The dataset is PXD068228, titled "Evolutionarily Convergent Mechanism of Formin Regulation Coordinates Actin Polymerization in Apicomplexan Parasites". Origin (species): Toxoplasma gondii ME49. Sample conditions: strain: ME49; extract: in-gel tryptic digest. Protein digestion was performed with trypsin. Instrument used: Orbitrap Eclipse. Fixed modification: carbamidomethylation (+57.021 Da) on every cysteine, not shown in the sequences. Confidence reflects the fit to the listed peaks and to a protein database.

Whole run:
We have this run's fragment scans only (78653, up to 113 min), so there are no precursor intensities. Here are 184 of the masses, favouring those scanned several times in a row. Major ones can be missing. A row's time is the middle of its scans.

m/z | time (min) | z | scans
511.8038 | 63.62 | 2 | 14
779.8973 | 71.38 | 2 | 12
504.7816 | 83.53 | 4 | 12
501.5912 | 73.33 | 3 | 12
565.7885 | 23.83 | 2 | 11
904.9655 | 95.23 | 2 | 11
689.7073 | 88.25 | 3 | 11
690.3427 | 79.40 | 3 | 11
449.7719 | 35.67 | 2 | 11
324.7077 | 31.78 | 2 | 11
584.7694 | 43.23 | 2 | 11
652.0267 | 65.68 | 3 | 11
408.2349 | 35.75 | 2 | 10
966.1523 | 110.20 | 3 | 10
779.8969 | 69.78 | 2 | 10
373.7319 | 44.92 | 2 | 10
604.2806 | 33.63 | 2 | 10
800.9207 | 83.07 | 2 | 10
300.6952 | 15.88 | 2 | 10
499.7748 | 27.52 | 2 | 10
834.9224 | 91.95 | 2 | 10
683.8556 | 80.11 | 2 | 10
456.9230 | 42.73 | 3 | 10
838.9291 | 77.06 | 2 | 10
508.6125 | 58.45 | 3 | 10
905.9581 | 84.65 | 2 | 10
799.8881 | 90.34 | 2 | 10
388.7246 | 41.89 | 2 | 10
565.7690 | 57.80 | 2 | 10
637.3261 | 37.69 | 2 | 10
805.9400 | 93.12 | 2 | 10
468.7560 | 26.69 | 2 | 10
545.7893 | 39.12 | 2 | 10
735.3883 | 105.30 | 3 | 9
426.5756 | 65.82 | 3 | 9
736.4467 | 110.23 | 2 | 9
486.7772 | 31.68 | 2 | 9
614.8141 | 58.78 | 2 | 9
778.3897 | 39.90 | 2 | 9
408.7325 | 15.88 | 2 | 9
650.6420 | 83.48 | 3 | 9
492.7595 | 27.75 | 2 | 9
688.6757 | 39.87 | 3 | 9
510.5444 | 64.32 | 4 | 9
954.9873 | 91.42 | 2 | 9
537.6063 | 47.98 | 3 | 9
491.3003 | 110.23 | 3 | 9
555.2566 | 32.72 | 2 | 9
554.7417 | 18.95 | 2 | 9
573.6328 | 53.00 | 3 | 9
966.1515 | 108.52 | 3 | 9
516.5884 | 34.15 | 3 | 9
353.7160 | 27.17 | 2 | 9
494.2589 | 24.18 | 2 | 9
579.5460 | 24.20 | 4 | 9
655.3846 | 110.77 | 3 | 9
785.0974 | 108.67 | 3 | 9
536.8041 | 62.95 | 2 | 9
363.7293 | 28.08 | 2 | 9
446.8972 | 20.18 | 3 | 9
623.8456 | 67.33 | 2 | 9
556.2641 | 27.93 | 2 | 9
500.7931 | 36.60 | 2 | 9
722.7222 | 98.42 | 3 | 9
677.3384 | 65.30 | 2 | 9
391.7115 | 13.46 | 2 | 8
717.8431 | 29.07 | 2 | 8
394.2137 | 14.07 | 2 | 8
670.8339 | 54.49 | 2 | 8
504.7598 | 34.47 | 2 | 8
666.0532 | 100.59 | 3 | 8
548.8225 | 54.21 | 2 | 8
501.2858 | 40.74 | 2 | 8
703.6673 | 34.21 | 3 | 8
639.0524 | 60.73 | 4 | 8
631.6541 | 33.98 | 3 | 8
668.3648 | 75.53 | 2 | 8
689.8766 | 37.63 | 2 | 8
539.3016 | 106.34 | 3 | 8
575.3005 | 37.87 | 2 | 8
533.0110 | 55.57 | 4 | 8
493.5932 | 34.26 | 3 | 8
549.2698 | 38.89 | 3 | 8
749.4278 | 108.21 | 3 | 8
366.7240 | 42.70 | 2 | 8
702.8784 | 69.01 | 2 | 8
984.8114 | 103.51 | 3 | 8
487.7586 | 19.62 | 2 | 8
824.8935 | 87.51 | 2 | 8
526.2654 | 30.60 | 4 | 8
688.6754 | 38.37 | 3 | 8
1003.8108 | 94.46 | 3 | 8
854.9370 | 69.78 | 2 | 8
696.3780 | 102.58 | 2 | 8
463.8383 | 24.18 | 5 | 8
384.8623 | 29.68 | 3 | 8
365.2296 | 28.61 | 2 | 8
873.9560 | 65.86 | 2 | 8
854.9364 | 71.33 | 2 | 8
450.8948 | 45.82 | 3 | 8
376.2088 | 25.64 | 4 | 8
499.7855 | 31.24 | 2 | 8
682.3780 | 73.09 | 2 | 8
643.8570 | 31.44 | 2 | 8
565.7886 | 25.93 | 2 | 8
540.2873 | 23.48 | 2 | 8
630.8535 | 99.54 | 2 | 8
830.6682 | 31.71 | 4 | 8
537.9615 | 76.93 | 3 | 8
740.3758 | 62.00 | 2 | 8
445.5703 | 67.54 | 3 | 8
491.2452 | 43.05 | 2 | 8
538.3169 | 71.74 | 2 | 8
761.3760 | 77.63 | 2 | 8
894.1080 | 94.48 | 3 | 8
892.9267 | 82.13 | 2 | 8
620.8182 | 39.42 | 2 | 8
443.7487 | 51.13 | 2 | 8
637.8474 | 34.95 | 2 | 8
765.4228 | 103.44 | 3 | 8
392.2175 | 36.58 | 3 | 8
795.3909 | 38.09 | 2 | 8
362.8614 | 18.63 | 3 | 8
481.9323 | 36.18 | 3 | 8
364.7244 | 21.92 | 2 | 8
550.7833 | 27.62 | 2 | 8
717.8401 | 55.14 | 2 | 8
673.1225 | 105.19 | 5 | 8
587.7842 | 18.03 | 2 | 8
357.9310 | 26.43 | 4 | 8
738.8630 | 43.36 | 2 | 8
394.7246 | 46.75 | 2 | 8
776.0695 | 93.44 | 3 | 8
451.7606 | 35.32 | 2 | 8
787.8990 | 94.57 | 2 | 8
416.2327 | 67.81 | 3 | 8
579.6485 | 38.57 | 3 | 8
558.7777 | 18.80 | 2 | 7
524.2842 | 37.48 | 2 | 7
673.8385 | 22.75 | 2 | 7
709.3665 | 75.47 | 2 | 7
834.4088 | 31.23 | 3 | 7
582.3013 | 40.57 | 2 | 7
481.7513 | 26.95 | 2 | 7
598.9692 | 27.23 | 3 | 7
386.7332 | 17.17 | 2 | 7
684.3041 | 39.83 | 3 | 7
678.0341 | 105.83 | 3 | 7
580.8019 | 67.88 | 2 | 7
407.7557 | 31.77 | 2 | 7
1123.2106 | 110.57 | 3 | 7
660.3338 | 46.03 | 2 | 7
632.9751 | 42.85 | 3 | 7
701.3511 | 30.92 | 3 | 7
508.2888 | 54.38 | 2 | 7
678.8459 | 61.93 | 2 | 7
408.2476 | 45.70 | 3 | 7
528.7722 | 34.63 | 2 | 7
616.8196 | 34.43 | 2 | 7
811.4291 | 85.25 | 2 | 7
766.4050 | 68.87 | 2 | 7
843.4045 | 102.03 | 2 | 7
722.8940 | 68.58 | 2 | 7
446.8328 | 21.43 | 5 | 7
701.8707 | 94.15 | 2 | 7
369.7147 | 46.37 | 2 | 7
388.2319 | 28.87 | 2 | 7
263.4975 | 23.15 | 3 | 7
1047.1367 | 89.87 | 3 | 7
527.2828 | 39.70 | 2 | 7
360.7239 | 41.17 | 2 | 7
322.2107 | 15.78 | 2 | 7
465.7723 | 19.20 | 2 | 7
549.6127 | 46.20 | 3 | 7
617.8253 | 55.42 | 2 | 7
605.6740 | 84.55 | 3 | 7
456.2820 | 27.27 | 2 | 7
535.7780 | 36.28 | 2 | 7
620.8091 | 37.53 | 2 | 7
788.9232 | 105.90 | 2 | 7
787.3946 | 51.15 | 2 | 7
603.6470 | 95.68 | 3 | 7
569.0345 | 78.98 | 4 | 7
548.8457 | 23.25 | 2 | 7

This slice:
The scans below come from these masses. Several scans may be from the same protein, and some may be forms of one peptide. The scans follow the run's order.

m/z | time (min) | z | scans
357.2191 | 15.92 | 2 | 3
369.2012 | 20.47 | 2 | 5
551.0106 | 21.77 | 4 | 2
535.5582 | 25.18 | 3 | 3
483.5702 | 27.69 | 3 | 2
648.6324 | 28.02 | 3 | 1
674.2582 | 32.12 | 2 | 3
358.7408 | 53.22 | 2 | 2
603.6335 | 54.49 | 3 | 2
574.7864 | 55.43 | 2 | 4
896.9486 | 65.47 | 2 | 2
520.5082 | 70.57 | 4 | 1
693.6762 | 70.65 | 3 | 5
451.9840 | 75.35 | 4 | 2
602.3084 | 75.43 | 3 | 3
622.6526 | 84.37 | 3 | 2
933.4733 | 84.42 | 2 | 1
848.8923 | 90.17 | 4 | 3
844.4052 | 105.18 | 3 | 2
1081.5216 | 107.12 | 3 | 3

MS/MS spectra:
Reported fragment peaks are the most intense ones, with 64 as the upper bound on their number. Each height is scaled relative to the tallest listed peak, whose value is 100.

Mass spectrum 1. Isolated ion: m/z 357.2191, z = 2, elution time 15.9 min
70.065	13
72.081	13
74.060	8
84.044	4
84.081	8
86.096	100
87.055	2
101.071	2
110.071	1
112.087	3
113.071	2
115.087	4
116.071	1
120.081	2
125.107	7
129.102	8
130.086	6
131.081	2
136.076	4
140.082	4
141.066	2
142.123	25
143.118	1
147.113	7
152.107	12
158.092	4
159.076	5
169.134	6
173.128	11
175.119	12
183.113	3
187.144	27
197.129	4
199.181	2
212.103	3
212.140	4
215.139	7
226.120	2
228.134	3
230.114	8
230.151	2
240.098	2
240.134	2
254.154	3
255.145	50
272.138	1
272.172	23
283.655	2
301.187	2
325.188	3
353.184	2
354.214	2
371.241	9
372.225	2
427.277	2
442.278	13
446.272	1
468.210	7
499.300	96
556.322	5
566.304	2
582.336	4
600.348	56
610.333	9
Putative IDs:
* LTGAVPR	confident
From: Alpha-1,4 glucan phosphorylase (TGME49_310670, S8EYF4)
Marked peaks: 175.119 y1, 272.172 y2, 371.241 y3, 442.278 y4, 499.300 y5, 600.348 y6, 215.139 b2, 158.092 y1-NH3, 255.145 y2-NH3, 354.214 y3-NH3, 582.336 y6-H2O, 197.129 b2-H2O, 325.188 b4-H2O, 187.144 a2, 131.081 internal TG-CO, 141.066 internal TG-H2O, 159.076 internal TG, 212.103 internal TGA-H2O, 228.134 internal GAV, 230.114 internal TGA, 70.065 P immonium, 72.081 V immonium, 74.060 T immonium, 86.096 L/I immonium, 112.087 R-NH3 immonium

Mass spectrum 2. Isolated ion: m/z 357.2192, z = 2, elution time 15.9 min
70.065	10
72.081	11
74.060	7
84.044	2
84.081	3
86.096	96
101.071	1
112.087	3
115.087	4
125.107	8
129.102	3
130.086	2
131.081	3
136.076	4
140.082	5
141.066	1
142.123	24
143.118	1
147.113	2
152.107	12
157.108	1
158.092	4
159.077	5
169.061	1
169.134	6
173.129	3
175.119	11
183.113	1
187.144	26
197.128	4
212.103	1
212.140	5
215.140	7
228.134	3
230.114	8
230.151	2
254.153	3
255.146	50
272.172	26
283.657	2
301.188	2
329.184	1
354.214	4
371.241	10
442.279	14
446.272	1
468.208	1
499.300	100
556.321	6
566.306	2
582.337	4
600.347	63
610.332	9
Same precursor as scan 1 and at about the same time. The peaks in common include scan 1's b2, y1, y2, y3, y4, y5 and y6.
Putative IDs:
* LTGAVPR	confident
From: Alpha-1,4 glucan phosphorylase (TGME49_310670, S8EYF4)
Marked peaks: 175.119 y1, 272.172 y2, 371.241 y3, 442.279 y4, 499.300 y5, 600.347 y6, 215.140 b2, 157.108 y1-H2O, 158.092 y1-NH3, 255.146 y2-NH3, 354.214 y3-NH3, 582.337 y6-H2O, 197.128 b2-H2O, 254.153 b3-H2O, 187.144 a2, 131.081 internal TG-CO, 141.066 internal TG-H2O, 159.077 internal TG, 212.103 internal TGA-H2O, 228.134 internal GAV, 230.114 internal TGA, 329.184 internal TGAV, 70.065 P immonium, 72.081 V immonium, 74.060 T immonium, 86.096 L/I immonium, 112.087 R-NH3 immonium

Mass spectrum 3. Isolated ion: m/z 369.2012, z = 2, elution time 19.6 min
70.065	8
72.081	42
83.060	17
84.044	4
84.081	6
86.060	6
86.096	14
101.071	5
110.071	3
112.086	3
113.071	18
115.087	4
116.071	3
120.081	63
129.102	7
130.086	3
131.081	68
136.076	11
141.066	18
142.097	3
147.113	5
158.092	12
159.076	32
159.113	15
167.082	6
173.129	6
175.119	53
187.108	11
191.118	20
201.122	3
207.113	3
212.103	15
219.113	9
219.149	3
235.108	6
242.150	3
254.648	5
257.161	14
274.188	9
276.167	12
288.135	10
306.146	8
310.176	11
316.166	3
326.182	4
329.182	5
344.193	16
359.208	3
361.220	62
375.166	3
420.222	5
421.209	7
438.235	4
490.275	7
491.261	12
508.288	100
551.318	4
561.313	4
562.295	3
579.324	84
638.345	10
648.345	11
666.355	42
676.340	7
Putative IDs:
* ASAFSVR	confident
From: Alpha-1,4 glucan phosphorylase (TGME49_310670, S8EYF4)
Marked peaks: 175.119 y1, 274.188 y2, 361.220 y3, 508.288 y4, 254.648 y4²⁺, 579.324 y5, 666.355 y6, 159.076 b2, 158.092 y1-NH3, 257.161 y2-NH3, 344.193 y3-NH3, 490.275 y4-H2O, 491.261 y4-NH3, 561.313 y5-H2O, 562.295 y5-NH3, 648.345 y6-H2O, 141.066 b2-H2O, 212.103 b3-H2O, 131.081 a2, 159.113 internal SV-CO, 187.108 internal SV, 191.118 internal AF-CO, 207.113 internal FS-CO, 219.113 internal AF, 235.108 internal FS, 288.135 internal SAF-H2O, 306.146 internal SAF, 72.081 V immonium, 112.086 R-NH3 immonium, 120.081 F immonium

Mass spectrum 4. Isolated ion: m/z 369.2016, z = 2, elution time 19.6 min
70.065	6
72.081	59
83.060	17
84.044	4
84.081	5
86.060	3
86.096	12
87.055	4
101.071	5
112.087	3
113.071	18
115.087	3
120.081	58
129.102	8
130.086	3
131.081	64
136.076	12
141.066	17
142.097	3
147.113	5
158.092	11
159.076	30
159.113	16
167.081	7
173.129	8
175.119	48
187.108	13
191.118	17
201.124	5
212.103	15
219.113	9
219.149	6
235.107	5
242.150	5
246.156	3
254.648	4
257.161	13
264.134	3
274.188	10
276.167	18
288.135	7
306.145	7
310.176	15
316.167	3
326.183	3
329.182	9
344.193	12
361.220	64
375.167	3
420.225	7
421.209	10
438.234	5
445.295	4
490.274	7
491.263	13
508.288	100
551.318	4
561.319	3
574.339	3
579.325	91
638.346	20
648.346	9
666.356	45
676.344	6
Same precursor as scan 3 and at about the same time. The peaks in common include that scan's b2, y1, y2, y3, y4, y4²⁺, y5 and y6.
Putative IDs:
* ASAFSVR	confident
From: Alpha-1,4 glucan phosphorylase (TGME49_310670, S8EYF4)
Marked peaks: 175.119 y1, 274.188 y2, 361.220 y3, 508.288 y4, 254.648 y4²⁺, 579.325 y5, 666.356 y6, 159.076 b2, 158.092 y1-NH3, 257.161 y2-NH3, 344.193 y3-NH3, 490.274 y4-H2O, 491.263 y4-NH3, 561.319 y5-H2O, 648.346 y6-H2O, 141.066 b2-H2O, 212.103 b3-H2O, 131.081 a2, 159.113 internal SV-CO, 187.108 internal SV, 191.118 internal AF-CO, 219.113 internal AF, 235.107 internal FS, 288.135 internal SAF-H2O, 306.145 internal SAF, 72.081 V immonium, 112.087 R-NH3 immonium, 120.081 F immonium

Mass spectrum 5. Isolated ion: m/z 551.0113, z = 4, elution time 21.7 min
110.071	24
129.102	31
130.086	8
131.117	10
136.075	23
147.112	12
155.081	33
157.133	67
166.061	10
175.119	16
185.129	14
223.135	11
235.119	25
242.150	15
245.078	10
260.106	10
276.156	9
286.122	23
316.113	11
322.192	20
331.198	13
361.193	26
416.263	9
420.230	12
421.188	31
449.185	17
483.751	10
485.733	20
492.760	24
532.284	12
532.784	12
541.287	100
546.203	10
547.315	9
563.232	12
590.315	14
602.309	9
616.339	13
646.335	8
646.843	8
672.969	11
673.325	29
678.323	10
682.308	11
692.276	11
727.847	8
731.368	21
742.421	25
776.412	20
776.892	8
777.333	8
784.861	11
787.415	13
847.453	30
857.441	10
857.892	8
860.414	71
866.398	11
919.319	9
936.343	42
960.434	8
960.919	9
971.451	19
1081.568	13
Putative IDs:
* AIPGMYNEEDPHADEKKEK	confident
From: Alpha-1,4 glucan phosphorylase (TGME49_310670, S8EYF4)
Marked peaks: 147.112 y1, 276.156 y2, 331.198 y5²⁺, 776.412 y6, 847.453 y7, 492.760 y8²⁺, 1081.568 y9, 541.287 y9²⁺, 361.193 y9³⁺, 727.847 y12²⁺, 784.861 y13²⁺, 866.398 y14²⁺, 960.434 y16²⁺, 672.969 y17³⁺, 185.129 b2, 129.102 y1-H2O, 130.086 y1-NH3, 322.192 y5-H2O²⁺, 483.751 y8-H2O²⁺, 532.284 y9-H2O²⁺, 857.892 y14-NH3²⁺, 157.133 a2, 155.081 internal PG, 235.119 internal PH, 245.078 internal ED, 286.122 internal PGM, 316.113 internal ADE, 449.185 internal PGMY, 563.232 internal PGMYN, 678.323 internal PHADEK, 692.276 internal PGMYNE, 110.071 H immonium, 136.075 Y immonium, 532.784 y9-H2O²⁺+i
Apparently also in the isolation window: LQEDAELQR (2+, m/z 551.28): 175.119 y1, 242.150 b2, 416.263 y3, 616.339 y5, 731.368 y6, 860.414 y7

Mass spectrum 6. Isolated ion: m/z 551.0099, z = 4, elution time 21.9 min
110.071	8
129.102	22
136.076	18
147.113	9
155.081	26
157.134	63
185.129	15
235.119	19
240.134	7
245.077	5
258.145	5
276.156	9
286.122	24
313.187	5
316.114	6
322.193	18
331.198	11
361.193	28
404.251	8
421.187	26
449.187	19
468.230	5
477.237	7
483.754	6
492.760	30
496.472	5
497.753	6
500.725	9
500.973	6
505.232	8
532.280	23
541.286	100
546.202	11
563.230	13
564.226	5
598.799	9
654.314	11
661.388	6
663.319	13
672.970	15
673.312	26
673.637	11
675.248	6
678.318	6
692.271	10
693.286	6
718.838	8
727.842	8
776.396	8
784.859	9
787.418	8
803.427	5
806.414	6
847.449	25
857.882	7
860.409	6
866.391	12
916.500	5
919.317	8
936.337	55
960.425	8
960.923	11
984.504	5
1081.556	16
The same precursor as scan 5 and at about the same time. Shared peaks include that scan's y9, y9²⁺, y9³⁺, y12²⁺, y13²⁺, y14²⁺, y16²⁺ and y17³⁺.
Putative IDs:
* AIPGMYNEEDPHADEKKEK	confident
From: Alpha-1,4 glucan phosphorylase (TGME49_310670, S8EYF4)
Marked peaks: 147.113 y1, 276.156 y2, 404.251 y3, 661.388 y5, 331.198 y5²⁺, 847.449 y7, 984.504 y8, 492.760 y8²⁺, 1081.556 y9, 541.286 y9²⁺, 361.193 y9³⁺, 598.799 y10²⁺, 663.319 y11²⁺, 727.842 y12²⁺, 784.859 y13²⁺, 866.391 y14²⁺, 960.425 y16²⁺, 672.970 y17³⁺, 185.129 b2, 129.102 y1-H2O, 258.145 y2-H2O, 322.193 y5-H2O²⁺, 483.754 y8-H2O²⁺, 532.280 y9-H2O²⁺, 654.314 y11-H2O²⁺, 718.838 y12-H2O²⁺, 857.882 y14-NH3²⁺, 157.134 a2, 155.081 internal PG, 235.119 internal PH, 245.077 internal ED, 286.122 internal PGM, 316.114 internal ADE, 449.187 internal PGMY, 563.230 internal PGMYN, 678.318 internal PHADEK, 692.271 internal PGMYNE, 110.071 H immonium, 136.076 Y immonium, 960.923 y16²⁺+i

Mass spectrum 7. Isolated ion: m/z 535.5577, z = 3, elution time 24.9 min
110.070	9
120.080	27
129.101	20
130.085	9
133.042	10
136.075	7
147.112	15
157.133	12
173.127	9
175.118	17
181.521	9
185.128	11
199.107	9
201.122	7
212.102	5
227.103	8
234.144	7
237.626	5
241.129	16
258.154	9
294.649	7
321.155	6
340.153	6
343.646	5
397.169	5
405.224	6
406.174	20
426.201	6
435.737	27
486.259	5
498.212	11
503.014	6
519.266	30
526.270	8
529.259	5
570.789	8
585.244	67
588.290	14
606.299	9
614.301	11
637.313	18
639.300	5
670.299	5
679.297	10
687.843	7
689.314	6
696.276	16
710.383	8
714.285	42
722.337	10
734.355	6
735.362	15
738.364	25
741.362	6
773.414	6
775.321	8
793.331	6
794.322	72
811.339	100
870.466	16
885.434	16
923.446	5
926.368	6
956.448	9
Putative IDs:
* TRFNCDPESCYR	confident
From: Alpha-1,4 glucan phosphorylase (TGME49_310670, S8EYF4)
Marked peaks: 175.118 y1, 498.212 y3, 585.244 y4, 714.285 y5, 811.339 y6, 406.174 y6²⁺, 926.368 y7, 258.154 b2, 405.224 b3, 519.266 b4, 679.297 b5, 340.153 b5²⁺, 794.322 b6, 321.155 y2-NH3, 696.276 y5-H2O, 793.331 y6-H2O, 397.169 y6-H2O²⁺, 241.129 b2-NH3, 199.107 internal PE-CO, 227.103 internal PE, 120.080 F immonium, 133.042 C(cam) immonium, 136.075 Y immonium

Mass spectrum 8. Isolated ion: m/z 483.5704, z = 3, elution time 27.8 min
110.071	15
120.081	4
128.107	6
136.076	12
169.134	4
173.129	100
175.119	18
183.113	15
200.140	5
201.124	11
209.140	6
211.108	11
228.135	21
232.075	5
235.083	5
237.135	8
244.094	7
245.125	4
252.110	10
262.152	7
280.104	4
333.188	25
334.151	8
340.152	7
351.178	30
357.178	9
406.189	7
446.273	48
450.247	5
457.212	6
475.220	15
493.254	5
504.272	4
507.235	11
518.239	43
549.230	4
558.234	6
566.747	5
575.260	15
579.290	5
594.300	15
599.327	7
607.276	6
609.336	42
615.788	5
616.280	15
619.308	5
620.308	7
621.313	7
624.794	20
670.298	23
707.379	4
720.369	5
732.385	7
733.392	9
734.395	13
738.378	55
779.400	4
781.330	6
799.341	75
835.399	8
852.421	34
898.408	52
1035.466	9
Putative IDs:
* SIVNHVEYTCAR	confident
From: Alpha-1,4 glucan phosphorylase (TGME49_310670, S8EYF4)
Marked peaks: 175.119 y1, 406.189 y3, 507.235 y4, 670.298 y5, 799.341 y6, 898.408 y7, 1035.466 y8, 518.239 y8²⁺, 575.260 y9²⁺, 624.794 y10²⁺, 201.124 b2, 779.400 b7, 781.330 y6-H2O, 566.747 y9-NH3²⁺, 615.788 y10-H2O²⁺, 616.280 y10-NH3²⁺, 183.113 b2-H2O, 173.129 a2, 209.140 internal HV-CO, 232.075 internal CA, 237.135 internal HV, 252.110 internal NH, 351.178 internal VNH, 450.247 internal VNHV, 110.071 H immonium, 136.076 Y immonium
Apparently also in the isolation window: LNEYLASR (2+, m/z 483.26): 228.135 b2, 262.152 y2, 333.188 y3, 357.178 b3, 446.273 y4, 609.336 y5, 738.378 y6, 852.421 y7

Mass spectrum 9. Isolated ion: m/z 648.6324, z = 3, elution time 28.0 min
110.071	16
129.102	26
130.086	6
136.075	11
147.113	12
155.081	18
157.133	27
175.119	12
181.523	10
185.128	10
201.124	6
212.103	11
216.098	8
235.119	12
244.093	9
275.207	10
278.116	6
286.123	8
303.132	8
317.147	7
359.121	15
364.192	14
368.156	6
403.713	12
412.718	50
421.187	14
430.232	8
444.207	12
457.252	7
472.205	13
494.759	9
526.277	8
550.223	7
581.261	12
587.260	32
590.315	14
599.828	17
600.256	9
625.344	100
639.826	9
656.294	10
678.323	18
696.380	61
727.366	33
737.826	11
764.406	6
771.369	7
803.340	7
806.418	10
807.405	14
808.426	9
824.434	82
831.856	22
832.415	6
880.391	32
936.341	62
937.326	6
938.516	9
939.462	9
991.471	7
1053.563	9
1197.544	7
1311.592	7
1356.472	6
Relative to scan 6, the neutral mass is about 257.14 Da lighter. The peaks in common include scan 6's b2 and y1. Shifted by that mass, divided by the ion's charge: that scan's y7 to 590.315 (y5 here), y8 to 727.366 (y6 here), y8²⁺ to 364.192 (y6²⁺ here), y9 to 824.434 (y7 here), y9²⁺ to 412.718 (y7²⁺ here).
Putative IDs:
* AIPGMYNEEDPHADEKK	confident
From: Alpha-1,4 glucan phosphorylase (TGME49_310670, S8EYF4)
Marked peaks: 147.113 y1, 275.207 y2, 590.315 y5, 727.366 y6, 364.192 y6²⁺, 824.434 y7, 412.718 y7²⁺, 939.462 y8, 1197.544 y10, 1311.592 y11, 656.294 y11²⁺, 737.826 y12²⁺, 803.340 y13²⁺, 831.856 y14²⁺, 880.391 y15²⁺, 587.260 y15³⁺, 185.128 b2, 129.102 y1-H2O, 130.086 y1-NH3, 806.418 y7-H2O, 807.405 y7-NH3, 403.713 y7-H2O²⁺, 157.133 a2, 155.081 internal PG, 216.098 internal NE-CO, 235.119 internal PH, 244.093 internal NE, 278.116 internal YN, 286.123 internal PGM, 421.187 internal DPHA, 444.207 internal ADEK, 550.223 internal PHADE, 678.323 internal PHADEK, 110.071 H immonium, 136.075 Y immonium

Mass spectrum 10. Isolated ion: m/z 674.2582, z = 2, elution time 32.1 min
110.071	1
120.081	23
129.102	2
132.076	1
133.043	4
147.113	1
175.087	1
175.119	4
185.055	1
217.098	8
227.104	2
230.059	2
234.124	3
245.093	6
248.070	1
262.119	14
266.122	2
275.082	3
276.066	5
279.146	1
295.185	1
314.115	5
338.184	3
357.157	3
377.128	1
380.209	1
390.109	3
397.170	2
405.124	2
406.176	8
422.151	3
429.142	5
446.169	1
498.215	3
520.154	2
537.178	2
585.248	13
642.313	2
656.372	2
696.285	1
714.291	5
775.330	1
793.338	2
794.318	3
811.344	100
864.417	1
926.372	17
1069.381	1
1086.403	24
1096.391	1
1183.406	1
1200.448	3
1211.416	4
Relative to scan 7, this peptide measures about 257.15 Da lighter. The peaks in common include scan 7's y1, y3, y4, y5, y6, y6²⁺ and y7. Moved by the same mass: that scan's b4 to 262.119 (b2 here), b5 to 422.151 (b3 here), b6 to 537.178 (b4 here).
Putative IDs:
* FNCDPESCYR	confident
From: Alpha-1,4 glucan phosphorylase (TGME49_310670, S8EYF4)
Marked peaks: 175.119 y1, 338.184 y2, 498.215 y3, 585.248 y4, 714.291 y5, 811.344 y6, 406.176 y6²⁺, 926.372 y7, 1086.403 y8, 1200.448 y9, 262.119 b2, 422.151 b3, 537.178 b4, 696.285 y5-H2O, 793.338 y6-H2O, 794.318 y6-NH3, 397.170 y6-H2O²⁺, 1069.381 y8-NH3, 245.093 b2-NH3, 405.124 b3-NH3, 520.154 b4-NH3, 234.124 a2, 227.104 internal PE, 230.059 internal SC-H2O, 248.070 internal SC, 275.082 internal NC, 276.066 internal CD, 390.109 internal NCD, 120.081 F immonium, 133.043 C(cam) immonium

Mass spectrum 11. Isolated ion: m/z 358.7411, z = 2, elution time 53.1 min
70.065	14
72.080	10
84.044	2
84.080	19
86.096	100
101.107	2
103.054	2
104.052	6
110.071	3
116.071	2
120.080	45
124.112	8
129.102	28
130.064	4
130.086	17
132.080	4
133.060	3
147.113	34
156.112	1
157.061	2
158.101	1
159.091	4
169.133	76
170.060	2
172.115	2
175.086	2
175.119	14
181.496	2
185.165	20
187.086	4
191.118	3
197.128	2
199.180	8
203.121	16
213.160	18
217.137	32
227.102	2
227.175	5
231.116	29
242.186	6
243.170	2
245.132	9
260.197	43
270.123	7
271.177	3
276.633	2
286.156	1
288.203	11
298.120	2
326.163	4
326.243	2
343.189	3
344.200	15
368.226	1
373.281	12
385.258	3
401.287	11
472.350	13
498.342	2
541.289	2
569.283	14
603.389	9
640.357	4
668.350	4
Putative IDs: unidentified

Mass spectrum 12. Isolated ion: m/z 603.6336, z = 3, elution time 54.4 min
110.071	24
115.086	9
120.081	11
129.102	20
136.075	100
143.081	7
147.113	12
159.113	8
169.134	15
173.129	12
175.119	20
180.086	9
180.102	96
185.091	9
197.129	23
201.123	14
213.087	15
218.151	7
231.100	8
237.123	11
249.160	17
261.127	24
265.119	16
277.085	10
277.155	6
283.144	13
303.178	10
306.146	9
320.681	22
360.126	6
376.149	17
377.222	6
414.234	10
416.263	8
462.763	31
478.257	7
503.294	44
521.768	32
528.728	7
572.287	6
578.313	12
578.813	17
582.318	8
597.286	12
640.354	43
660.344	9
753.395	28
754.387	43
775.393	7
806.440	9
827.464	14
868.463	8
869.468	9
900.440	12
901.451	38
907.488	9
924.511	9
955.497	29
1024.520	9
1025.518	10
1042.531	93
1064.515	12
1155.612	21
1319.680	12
Putative IDs:
* LM(+15.99)ETYISSDIHSIQR	confident
From: Alpha-1,4 glucan phosphorylase (TGME49_310670, S8EYF4)
Marked peaks: 175.119 y1, 303.178 y2, 416.263 y3, 503.294 y4, 640.354 y5, 320.681 y5²⁺, 377.222 y6²⁺, 868.463 y7, 955.497 y8, 478.257 y8²⁺, 1042.531 y9, 521.768 y9²⁺, 1155.612 y10, 578.313 y10²⁺, 261.127 b2, 1024.520 y9-H2O, 197.129 b2-CH4SO, 173.129 internal IS-CO, 201.123 internal IS, 213.087 internal ET-H2O, 231.100 internal ET, 237.123 internal TY-CO, 249.160 internal YI-CO, 265.119 internal TY, 277.085 internal M(+15.99)E, 277.155 internal YI, 110.071 H immonium, 136.075 Y immonium, 869.468 y7+i, 1025.518 y9-H2O+i

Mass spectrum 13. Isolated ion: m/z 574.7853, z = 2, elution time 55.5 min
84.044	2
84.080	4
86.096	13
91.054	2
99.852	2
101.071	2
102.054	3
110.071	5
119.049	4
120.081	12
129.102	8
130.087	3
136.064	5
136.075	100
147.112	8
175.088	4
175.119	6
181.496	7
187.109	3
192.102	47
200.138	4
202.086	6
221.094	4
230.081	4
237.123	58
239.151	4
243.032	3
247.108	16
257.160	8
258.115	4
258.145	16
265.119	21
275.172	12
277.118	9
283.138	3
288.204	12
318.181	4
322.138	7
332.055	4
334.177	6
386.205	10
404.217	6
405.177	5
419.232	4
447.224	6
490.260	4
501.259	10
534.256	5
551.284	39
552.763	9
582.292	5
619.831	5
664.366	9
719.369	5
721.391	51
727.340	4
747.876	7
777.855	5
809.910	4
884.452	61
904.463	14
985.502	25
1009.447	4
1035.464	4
Putative IDs:
* YTYGIFEQK	confident
From: Alpha-1,4 glucan phosphorylase (TGME49_310670, S8EYF4)
Marked peaks: 147.112 y1, 275.172 y2, 404.217 y3, 551.284 y4, 664.366 y5, 721.391 y6, 884.452 y7, 985.502 y8, 265.119 b2, 129.102 y1-H2O, 130.087 y1-NH3, 257.160 y2-H2O, 258.145 y2-NH3, 386.205 y3-H2O, 534.256 y4-NH3, 247.108 b2-H2O, 727.340 b6-H2O, 237.123 a2, 221.094 internal YG, 277.118 internal FE, 318.181 internal GIF, 322.138 internal TYG, 334.177 internal YGI, 405.177 internal FEQ, 447.224 internal GIFE, 84.044 E-H2O immonium, 84.080 K-NH3 immonium, 86.096 L/I immonium, 101.071 Q immonium, 102.054 E immonium, 120.081 F immonium, 136.075 Y immonium

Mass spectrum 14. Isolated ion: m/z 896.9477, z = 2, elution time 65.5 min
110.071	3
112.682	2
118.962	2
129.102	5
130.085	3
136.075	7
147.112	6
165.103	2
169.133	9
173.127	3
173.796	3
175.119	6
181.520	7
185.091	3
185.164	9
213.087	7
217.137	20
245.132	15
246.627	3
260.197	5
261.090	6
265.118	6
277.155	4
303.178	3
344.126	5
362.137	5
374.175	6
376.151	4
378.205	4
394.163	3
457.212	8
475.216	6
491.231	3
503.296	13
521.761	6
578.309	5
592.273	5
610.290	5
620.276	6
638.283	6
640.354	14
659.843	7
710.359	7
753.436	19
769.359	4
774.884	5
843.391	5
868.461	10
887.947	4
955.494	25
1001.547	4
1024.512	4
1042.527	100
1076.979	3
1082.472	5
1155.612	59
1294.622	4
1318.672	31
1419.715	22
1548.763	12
Against scan 12, this peptide measures about 16.00 Da lighter. Shared peaks include scan 12's y4, y5, y7, y8, y9, y9²⁺, y10 and y10²⁺. Moved by the same mass: that scan's b2 to 245.132.
Putative IDs:
* LMETYISSDIHSIQR	confident
From: Alpha-1,4 glucan phosphorylase (TGME49_310670, S8EYF4)
Marked peaks: 175.119 y1, 303.178 y2, 503.296 y4, 640.354 y5, 753.436 y6, 868.461 y7, 955.494 y8, 1042.527 y9, 521.761 y9²⁺, 1155.612 y10, 578.309 y10²⁺, 1318.672 y11, 659.843 y11²⁺, 1419.715 y12, 710.359 y12²⁺, 1548.763 y13, 774.884 y13²⁺, 245.132 b2, 374.175 b3, 475.216 b4, 638.283 b5, 1024.512 y9-H2O, 457.212 b4-H2O, 620.276 b5-H2O, 217.137 a2, 610.290 a5, 887.947 precursor-H2O²⁺, 261.090 internal ME, 265.118 internal TY, 277.155 internal YI, 344.126 internal MET-H2O, 362.137 internal MET, 376.151 internal ETY-H2O, 378.205 internal TYI, 394.163 internal ETY, 110.071 H immonium, 136.075 Y immonium

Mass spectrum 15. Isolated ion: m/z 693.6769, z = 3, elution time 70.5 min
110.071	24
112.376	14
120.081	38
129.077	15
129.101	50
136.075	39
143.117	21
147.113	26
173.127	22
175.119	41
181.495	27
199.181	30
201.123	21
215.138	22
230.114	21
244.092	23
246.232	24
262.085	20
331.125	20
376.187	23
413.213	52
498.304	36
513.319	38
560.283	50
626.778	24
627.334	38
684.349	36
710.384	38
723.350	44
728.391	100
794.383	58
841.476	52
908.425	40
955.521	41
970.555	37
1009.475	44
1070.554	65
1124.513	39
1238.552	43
Putative IDs:
* DRLIETLNDTNAYFHEK	confident
From: Alpha-1,4 glucan phosphorylase (TGME49_310670, S8EYF4)
Marked peaks: 147.113 y1, 413.213 y3, 560.283 y4, 723.350 y5, 794.383 y6, 908.425 y7, 1009.475 y8, 1124.513 y9, 1238.552 y10, 498.304 b4, 728.391 b6, 841.476 b7, 955.521 b8, 1070.554 b9, 129.101 y1-H2O, 710.384 b6-H2O, 215.138 internal TL, 331.125 internal NDT, 110.071 H immonium, 120.081 F immonium, 136.075 Y immonium

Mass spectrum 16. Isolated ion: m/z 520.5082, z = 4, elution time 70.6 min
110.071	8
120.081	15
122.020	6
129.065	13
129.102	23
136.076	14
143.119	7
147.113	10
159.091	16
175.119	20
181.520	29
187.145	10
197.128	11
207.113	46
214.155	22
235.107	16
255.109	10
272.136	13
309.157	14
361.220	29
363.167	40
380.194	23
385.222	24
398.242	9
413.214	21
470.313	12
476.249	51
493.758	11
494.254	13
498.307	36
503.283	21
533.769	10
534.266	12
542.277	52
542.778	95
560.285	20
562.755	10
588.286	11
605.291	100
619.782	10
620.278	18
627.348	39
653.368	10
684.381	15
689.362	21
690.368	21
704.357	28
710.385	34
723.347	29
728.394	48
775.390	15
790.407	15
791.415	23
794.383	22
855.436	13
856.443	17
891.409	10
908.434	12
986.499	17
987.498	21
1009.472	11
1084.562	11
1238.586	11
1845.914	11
Same neutral mass as scan 15, at another charge and at about the same time. Shared peaks include scan 15's b6, y1, y3, y4, y5, y6, y7 and y8.
Putative IDs:
* DRLIETLNDTNAYFHEK	confident
From: Alpha-1,4 glucan phosphorylase (TGME49_310670, S8EYF4)
Marked peaks: 147.113 y1, 413.214 y3, 207.113 y3²⁺, 560.285 y4, 723.347 y5, 794.383 y6, 908.434 y7, 1009.472 y8, 562.755 y9²⁺, 619.782 y10²⁺, 272.136 b2, 385.222 b3, 498.307 b4, 627.348 b5, 728.394 b6, 129.102 y1-H2O, 542.277 y4-H2O, 891.409 y7-NH3, 255.109 b2-NH3, 710.385 b6-H2O, 470.313 a4, 110.071 H immonium, 120.081 F immonium, 136.076 Y immonium
Apparently also in the isolation window: SFQLPPNAVEDSVR (3+, m/z 520.27): 175.119 y1, 235.107 b2, 361.220 y3, 363.167 b3, 476.249 b4, 605.291 y5, 704.357 y6, 855.436 b8, 986.499 y9

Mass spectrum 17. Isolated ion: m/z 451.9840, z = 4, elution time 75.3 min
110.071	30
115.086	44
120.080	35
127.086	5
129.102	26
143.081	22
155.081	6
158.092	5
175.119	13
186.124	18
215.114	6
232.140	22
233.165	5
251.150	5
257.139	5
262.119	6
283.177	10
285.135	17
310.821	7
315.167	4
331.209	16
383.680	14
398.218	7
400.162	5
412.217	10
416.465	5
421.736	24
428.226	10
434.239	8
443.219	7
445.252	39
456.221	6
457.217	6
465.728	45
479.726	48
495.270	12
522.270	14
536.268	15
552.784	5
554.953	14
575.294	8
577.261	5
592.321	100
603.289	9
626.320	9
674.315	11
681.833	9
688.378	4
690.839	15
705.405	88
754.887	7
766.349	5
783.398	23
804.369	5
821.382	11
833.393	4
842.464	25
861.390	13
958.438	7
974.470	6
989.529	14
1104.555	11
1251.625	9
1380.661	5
Putative IDs:
* AAPGKEFDFHLFNVGR	confident
From: Alpha-1,4 glucan phosphorylase (TGME49_310670, S8EYF4)
Marked peaks: 175.119 y1, 232.140 y2, 331.209 y3, 445.252 y4, 592.321 y5, 705.405 y6, 842.464 y7, 421.736 y7²⁺, 989.529 y8, 495.270 y8²⁺, 1104.555 y9, 552.784 y9²⁺, 1251.625 y10, 626.320 y10²⁺, 1380.661 y11, 690.839 y11²⁺, 754.887 y12²⁺, 783.398 y13²⁺, 554.953 y14³⁺, 416.465 y14⁴⁺, 143.081 b2, 158.092 y1-NH3, 215.114 y2-NH3, 428.226 y4-NH3, 575.294 y5-NH3, 688.378 y6-NH3, 681.833 y11-H2O²⁺, 115.086 a2, 127.086 internal PG-CO, 155.081 internal PG, 186.124 internal GK, 251.150 internal HL, 257.139 internal FH-CO, 262.119 internal FN, 283.177 internal PGK, 285.135 internal FH, 315.167 internal GKE, 398.218 internal FHL, 400.162 internal DFH, 412.217 internal PGKE, 674.315 internal PGKEFD, 110.071 H immonium, 120.080 F immonium

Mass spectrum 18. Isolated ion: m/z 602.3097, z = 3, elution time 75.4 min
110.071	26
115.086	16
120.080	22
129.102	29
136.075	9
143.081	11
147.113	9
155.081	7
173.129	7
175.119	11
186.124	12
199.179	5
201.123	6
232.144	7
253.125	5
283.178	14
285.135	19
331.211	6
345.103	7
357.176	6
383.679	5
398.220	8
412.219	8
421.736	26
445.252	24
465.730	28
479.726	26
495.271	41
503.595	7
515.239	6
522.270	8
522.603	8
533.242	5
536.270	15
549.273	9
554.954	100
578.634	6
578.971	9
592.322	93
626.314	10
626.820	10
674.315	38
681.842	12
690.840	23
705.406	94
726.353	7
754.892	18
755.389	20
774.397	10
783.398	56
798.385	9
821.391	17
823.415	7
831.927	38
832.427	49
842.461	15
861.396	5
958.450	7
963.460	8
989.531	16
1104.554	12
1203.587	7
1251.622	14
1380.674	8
The same neutral mass as scan 17, in a different charge state and at about the same time. Recurring here: that scan's y9, y10, y10²⁺, y11, y11²⁺, y12²⁺, y13²⁺ and y14³⁺.
Putative IDs:
* AAPGKEFDFHLFNVGR	confident
From: Alpha-1,4 glucan phosphorylase (TGME49_310670, S8EYF4)
Marked peaks: 175.119 y1, 232.144 y2, 331.211 y3, 445.252 y4, 592.322 y5, 705.406 y6, 842.461 y7, 421.736 y7²⁺, 989.531 y8, 495.271 y8²⁺, 1104.554 y9, 1251.622 y10, 626.314 y10²⁺, 1380.674 y11, 690.840 y11²⁺, 754.892 y12²⁺, 783.398 y13²⁺, 522.603 y13³⁺, 831.927 y14²⁺, 554.954 y14³⁺, 578.634 y15³⁺, 143.081 b2, 963.460 b9, 681.842 y11-H2O²⁺, 774.397 y13-H2O²⁺, 823.415 y14-NH3²⁺, 798.385 b8-H2O, 115.086 a2, 155.081 internal PG, 186.124 internal GK, 283.178 internal PGK, 285.135 internal FH, 398.220 internal FHL, 412.219 internal PGKE, 674.315 internal PGKEFD, 110.071 H immonium, 120.080 F immonium, 578.971 y15³⁺+i, 626.820 y10²⁺+i, 755.389 y12²⁺+i, 832.427 y14²⁺+i

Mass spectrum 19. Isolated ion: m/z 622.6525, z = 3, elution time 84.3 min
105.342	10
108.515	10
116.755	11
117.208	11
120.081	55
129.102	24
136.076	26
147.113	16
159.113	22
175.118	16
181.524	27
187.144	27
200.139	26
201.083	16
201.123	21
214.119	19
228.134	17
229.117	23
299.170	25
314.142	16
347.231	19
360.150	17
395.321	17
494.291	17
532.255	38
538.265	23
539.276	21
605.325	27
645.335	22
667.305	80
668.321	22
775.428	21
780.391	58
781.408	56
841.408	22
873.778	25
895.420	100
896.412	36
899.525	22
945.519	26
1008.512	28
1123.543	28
Putative IDs:
* AFQNALVNLDIENNYK	confident
From: Alpha-1,4 glucan phosphorylase (TGME49_310670, S8EYF4)
Marked peaks: 147.113 y1, 538.265 y4, 667.305 y5, 780.391 y6, 895.420 y7, 1008.512 y8, 532.255 b5, 645.335 b6, 129.102 y1-H2O, 200.139 internal NL-CO, 201.123 internal LD-CO, 214.119 internal VN, 228.134 internal NL, 229.117 internal LD, 299.170 internal NAL, 120.081 F immonium, 136.076 Y immonium

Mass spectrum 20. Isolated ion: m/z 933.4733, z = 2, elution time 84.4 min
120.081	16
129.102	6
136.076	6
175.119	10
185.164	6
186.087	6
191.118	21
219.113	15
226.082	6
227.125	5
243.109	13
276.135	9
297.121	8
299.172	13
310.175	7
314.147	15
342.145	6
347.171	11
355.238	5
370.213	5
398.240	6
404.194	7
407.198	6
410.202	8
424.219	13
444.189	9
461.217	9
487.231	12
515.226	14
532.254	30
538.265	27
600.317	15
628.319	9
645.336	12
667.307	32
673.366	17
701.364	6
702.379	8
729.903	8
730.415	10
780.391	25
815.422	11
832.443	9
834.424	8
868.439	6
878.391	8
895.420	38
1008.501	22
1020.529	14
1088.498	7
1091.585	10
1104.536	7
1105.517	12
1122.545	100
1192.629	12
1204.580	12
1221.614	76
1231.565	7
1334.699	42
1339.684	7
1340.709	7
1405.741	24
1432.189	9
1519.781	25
Same neutral mass as scan 19, at another charge and at about the same time. Shared peaks include scan 19's b5, b6, y4, y5, y6, y7 and y8.
Putative IDs:
* AFQNALVNLDIENNYK	confident
From: Alpha-1,4 glucan phosphorylase (TGME49_310670, S8EYF4)
Marked peaks: 310.175 y2, 424.219 y3, 538.265 y4, 667.307 y5, 780.391 y6, 895.420 y7, 1008.501 y8, 1122.545 y9, 1221.614 y10, 1334.699 y11, 1405.741 y12, 1519.781 y13, 219.113 b2, 347.171 b3, 461.217 b4, 532.254 b5, 645.336 b6, 129.102 y1-H2O, 407.198 y3-NH3, 878.391 y7-NH3, 1104.536 y9-H2O, 1105.517 y9-NH3, 1204.580 y10-NH3, 815.422 y14-H2O²⁺, 444.189 b4-NH3, 515.226 b5-NH3, 191.118 a2, 186.087 internal NA, 243.109 internal QN, 276.135 internal FQ, 299.172 internal NAL, 314.147 internal QNA, 398.240 internal NALV, 120.081 F immonium, 136.076 Y immonium

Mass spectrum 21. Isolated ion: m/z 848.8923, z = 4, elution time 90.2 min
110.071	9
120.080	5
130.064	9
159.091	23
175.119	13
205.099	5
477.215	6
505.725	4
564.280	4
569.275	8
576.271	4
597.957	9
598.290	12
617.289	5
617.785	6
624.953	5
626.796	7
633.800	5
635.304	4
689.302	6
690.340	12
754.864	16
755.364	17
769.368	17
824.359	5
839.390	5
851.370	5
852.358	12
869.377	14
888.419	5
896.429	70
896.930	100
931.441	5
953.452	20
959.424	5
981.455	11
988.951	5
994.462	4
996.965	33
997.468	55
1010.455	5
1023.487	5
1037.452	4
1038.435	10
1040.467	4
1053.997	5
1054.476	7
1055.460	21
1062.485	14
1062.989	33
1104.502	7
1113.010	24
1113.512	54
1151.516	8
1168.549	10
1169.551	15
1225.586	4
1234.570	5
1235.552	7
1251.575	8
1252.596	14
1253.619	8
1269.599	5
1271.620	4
Putative IDs:
* QVEHPDYWLTMSNPWEIERPDCTYAVR	confident
From: Alpha-1,4 glucan phosphorylase (TGME49_310670, S8EYF4)
Marked peaks: 175.119 y1, 769.368 y6, 981.455 y8, 569.275 y9²⁺, 633.800 y10²⁺, 690.340 y11²⁺, 754.864 y12²⁺, 896.429 y14²⁺, 597.957 y14³⁺, 953.452 y15²⁺, 996.965 y16²⁺, 1062.485 y17²⁺, 1113.010 y18²⁺, 1169.551 y19²⁺, 869.377 b7, 1055.460 b8, 1168.549 b9, 1269.599 b10, 635.304 b10²⁺, 1040.467 b25³⁺, 839.390 y13-NH3²⁺, 1104.502 y18-NH3²⁺, 477.215 b4-NH3, 851.370 b7-H2O, 852.358 b7-NH3, 1037.452 b8-H2O, 1038.435 b8-NH3, 1151.516 b9-NH3, 1251.575 b10-H2O, 626.796 b10-NH3²⁺, 564.280 internal YWLT, 110.071 H immonium, 159.091 W immonium, 598.290 y14³⁺+i, 755.364 y12²⁺+i, 896.930 y14²⁺+i, 997.468 y16²⁺+i, 1062.989 y17²⁺+i, 1113.512 y18²⁺+i

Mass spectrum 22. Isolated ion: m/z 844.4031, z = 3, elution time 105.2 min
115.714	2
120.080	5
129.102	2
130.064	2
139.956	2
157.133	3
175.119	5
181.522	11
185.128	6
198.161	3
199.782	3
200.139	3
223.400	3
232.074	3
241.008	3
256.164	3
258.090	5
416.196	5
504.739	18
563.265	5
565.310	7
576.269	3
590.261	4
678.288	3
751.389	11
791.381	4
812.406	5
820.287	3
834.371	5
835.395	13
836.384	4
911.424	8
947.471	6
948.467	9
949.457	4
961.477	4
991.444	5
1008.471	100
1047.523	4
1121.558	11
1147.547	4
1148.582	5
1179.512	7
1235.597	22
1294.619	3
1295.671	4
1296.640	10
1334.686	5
Putative IDs:
* LAACFLDSM(+15.99)ATVNLPCWGYGIR	confident
From: Alpha-1,4 glucan phosphorylase (TGME49_310670, S8EYF4)
Marked peaks: 175.119 y1, 565.310 y5, 751.389 y6, 911.424 y7, 1008.471 y8, 504.739 y8²⁺, 1121.558 y9, 1235.597 y10, 185.128 b2, 256.164 b3, 416.196 b4, 563.265 b5, 791.381 b7, 991.444 y8-NH3, 1179.512 b11-H2O, 157.133 a2, 232.074 internal AC, 258.090 internal PC, 120.080 F immonium

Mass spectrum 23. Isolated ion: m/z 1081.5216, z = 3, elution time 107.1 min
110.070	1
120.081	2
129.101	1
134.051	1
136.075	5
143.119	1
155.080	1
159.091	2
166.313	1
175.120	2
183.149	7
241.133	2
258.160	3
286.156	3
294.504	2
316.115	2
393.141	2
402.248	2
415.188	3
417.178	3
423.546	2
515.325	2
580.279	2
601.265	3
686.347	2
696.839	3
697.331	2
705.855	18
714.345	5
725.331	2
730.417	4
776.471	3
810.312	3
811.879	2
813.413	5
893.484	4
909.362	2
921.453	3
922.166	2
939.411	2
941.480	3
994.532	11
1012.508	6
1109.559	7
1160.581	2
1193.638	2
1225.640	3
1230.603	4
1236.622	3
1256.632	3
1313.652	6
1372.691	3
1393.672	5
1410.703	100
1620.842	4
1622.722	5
Putative IDs:
* WVEGEIVQAM(+15.99)AYDNPIPGFDTYNTINLR	confident
From: Alpha-1,4 glucan phosphorylase (TGME49_310670, S8EYF4)
Marked peaks: 175.120 y1, 402.248 y3, 515.325 y4, 730.417 y6, 893.484 y7, 994.532 y8, 1109.559 y9, 1256.632 y10, 1313.652 y11, 1410.703 y12, 705.855 y12²⁺, 1620.842 y14, 286.156 b2, 601.265 b5, 714.345 b6, 813.413 b7, 941.480 b8, 1012.508 b9, 1230.603 b11, 1622.722 b14, 696.839 y12-H2O²⁺, 697.331 y12-NH3²⁺, 258.160 a2, 686.347 a6, 155.080 internal PG, 316.115 internal EGE, 393.141 internal YDN, 417.178 internal PGFD, 120.081 F immonium, 136.075 Y immonium, 159.091 W immonium

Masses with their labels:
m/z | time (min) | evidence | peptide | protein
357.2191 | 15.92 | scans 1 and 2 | LTGAVPR | Alpha-1,4 glucan phosphorylase (S8EYF4)
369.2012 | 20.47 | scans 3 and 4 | ASAFSVR | Alpha-1,4 glucan phosphorylase (S8EYF4)
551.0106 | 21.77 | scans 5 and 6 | AIPGMYNEEDPHADEKKEK | Alpha-1,4 glucan phosphorylase (S8EYF4)
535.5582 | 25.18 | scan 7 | TRFNCDPESCYR | Alpha-1,4 glucan phosphorylase (S8EYF4)
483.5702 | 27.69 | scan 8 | SIVNHVEYTCAR | Alpha-1,4 glucan phosphorylase (S8EYF4)
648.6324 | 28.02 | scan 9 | AIPGMYNEEDPHADEKK | Alpha-1,4 glucan phosphorylase (S8EYF4)
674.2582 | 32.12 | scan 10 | FNCDPESCYR | Alpha-1,4 glucan phosphorylase (S8EYF4)
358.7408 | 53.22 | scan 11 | no label | -
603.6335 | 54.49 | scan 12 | LM(+15.99)ETYISSDIHSIQR | Alpha-1,4 glucan phosphorylase (S8EYF4)
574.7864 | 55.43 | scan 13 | YTYGIFEQK | Alpha-1,4 glucan phosphorylase (S8EYF4)
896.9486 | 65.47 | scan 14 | LMETYISSDIHSIQR | Alpha-1,4 glucan phosphorylase (S8EYF4)
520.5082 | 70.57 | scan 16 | DRLIETLNDTNAYFHEK | Alpha-1,4 glucan phosphorylase (S8EYF4)
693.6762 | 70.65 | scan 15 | DRLIETLNDTNAYFHEK | Alpha-1,4 glucan phosphorylase (S8EYF4)
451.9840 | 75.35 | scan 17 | AAPGKEFDFHLFNVGR | Alpha-1,4 glucan phosphorylase (S8EYF4)
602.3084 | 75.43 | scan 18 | AAPGKEFDFHLFNVGR | Alpha-1,4 glucan phosphorylase (S8EYF4)
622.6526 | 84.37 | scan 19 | AFQNALVNLDIENNYK | Alpha-1,4 glucan phosphorylase (S8EYF4)
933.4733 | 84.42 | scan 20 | AFQNALVNLDIENNYK | Alpha-1,4 glucan phosphorylase (S8EYF4)
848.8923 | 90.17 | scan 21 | QVEHPDYWLTMSNPWEIERPDCTYAVR | Alpha-1,4 glucan phosphorylase (S8EYF4)
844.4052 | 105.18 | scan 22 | LAACFLDSM(+15.99)ATVNLPCWGYGIR | Alpha-1,4 glucan phosphorylase (S8EYF4)
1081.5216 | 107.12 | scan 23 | WVEGEIVQAM(+15.99)AYDNPIPGFDTYNTINLR | Alpha-1,4 glucan phosphorylase (S8EYF4)

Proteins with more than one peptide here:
- Scans 1, 2, 3, 4, 5, 6, 7, 8, 9, 10, 12, 13, 14, 15, 16, 17, 18, 19, 20, 21, 22 and 23: 15 peptides of Alpha-1,4 glucan phosphorylase (TGME49_310670, S8EYF4). These scans cover residues 29-54, 58-120, 137-152, 182-212, 218-244, 264-291 and 295-310 of its 913 residues.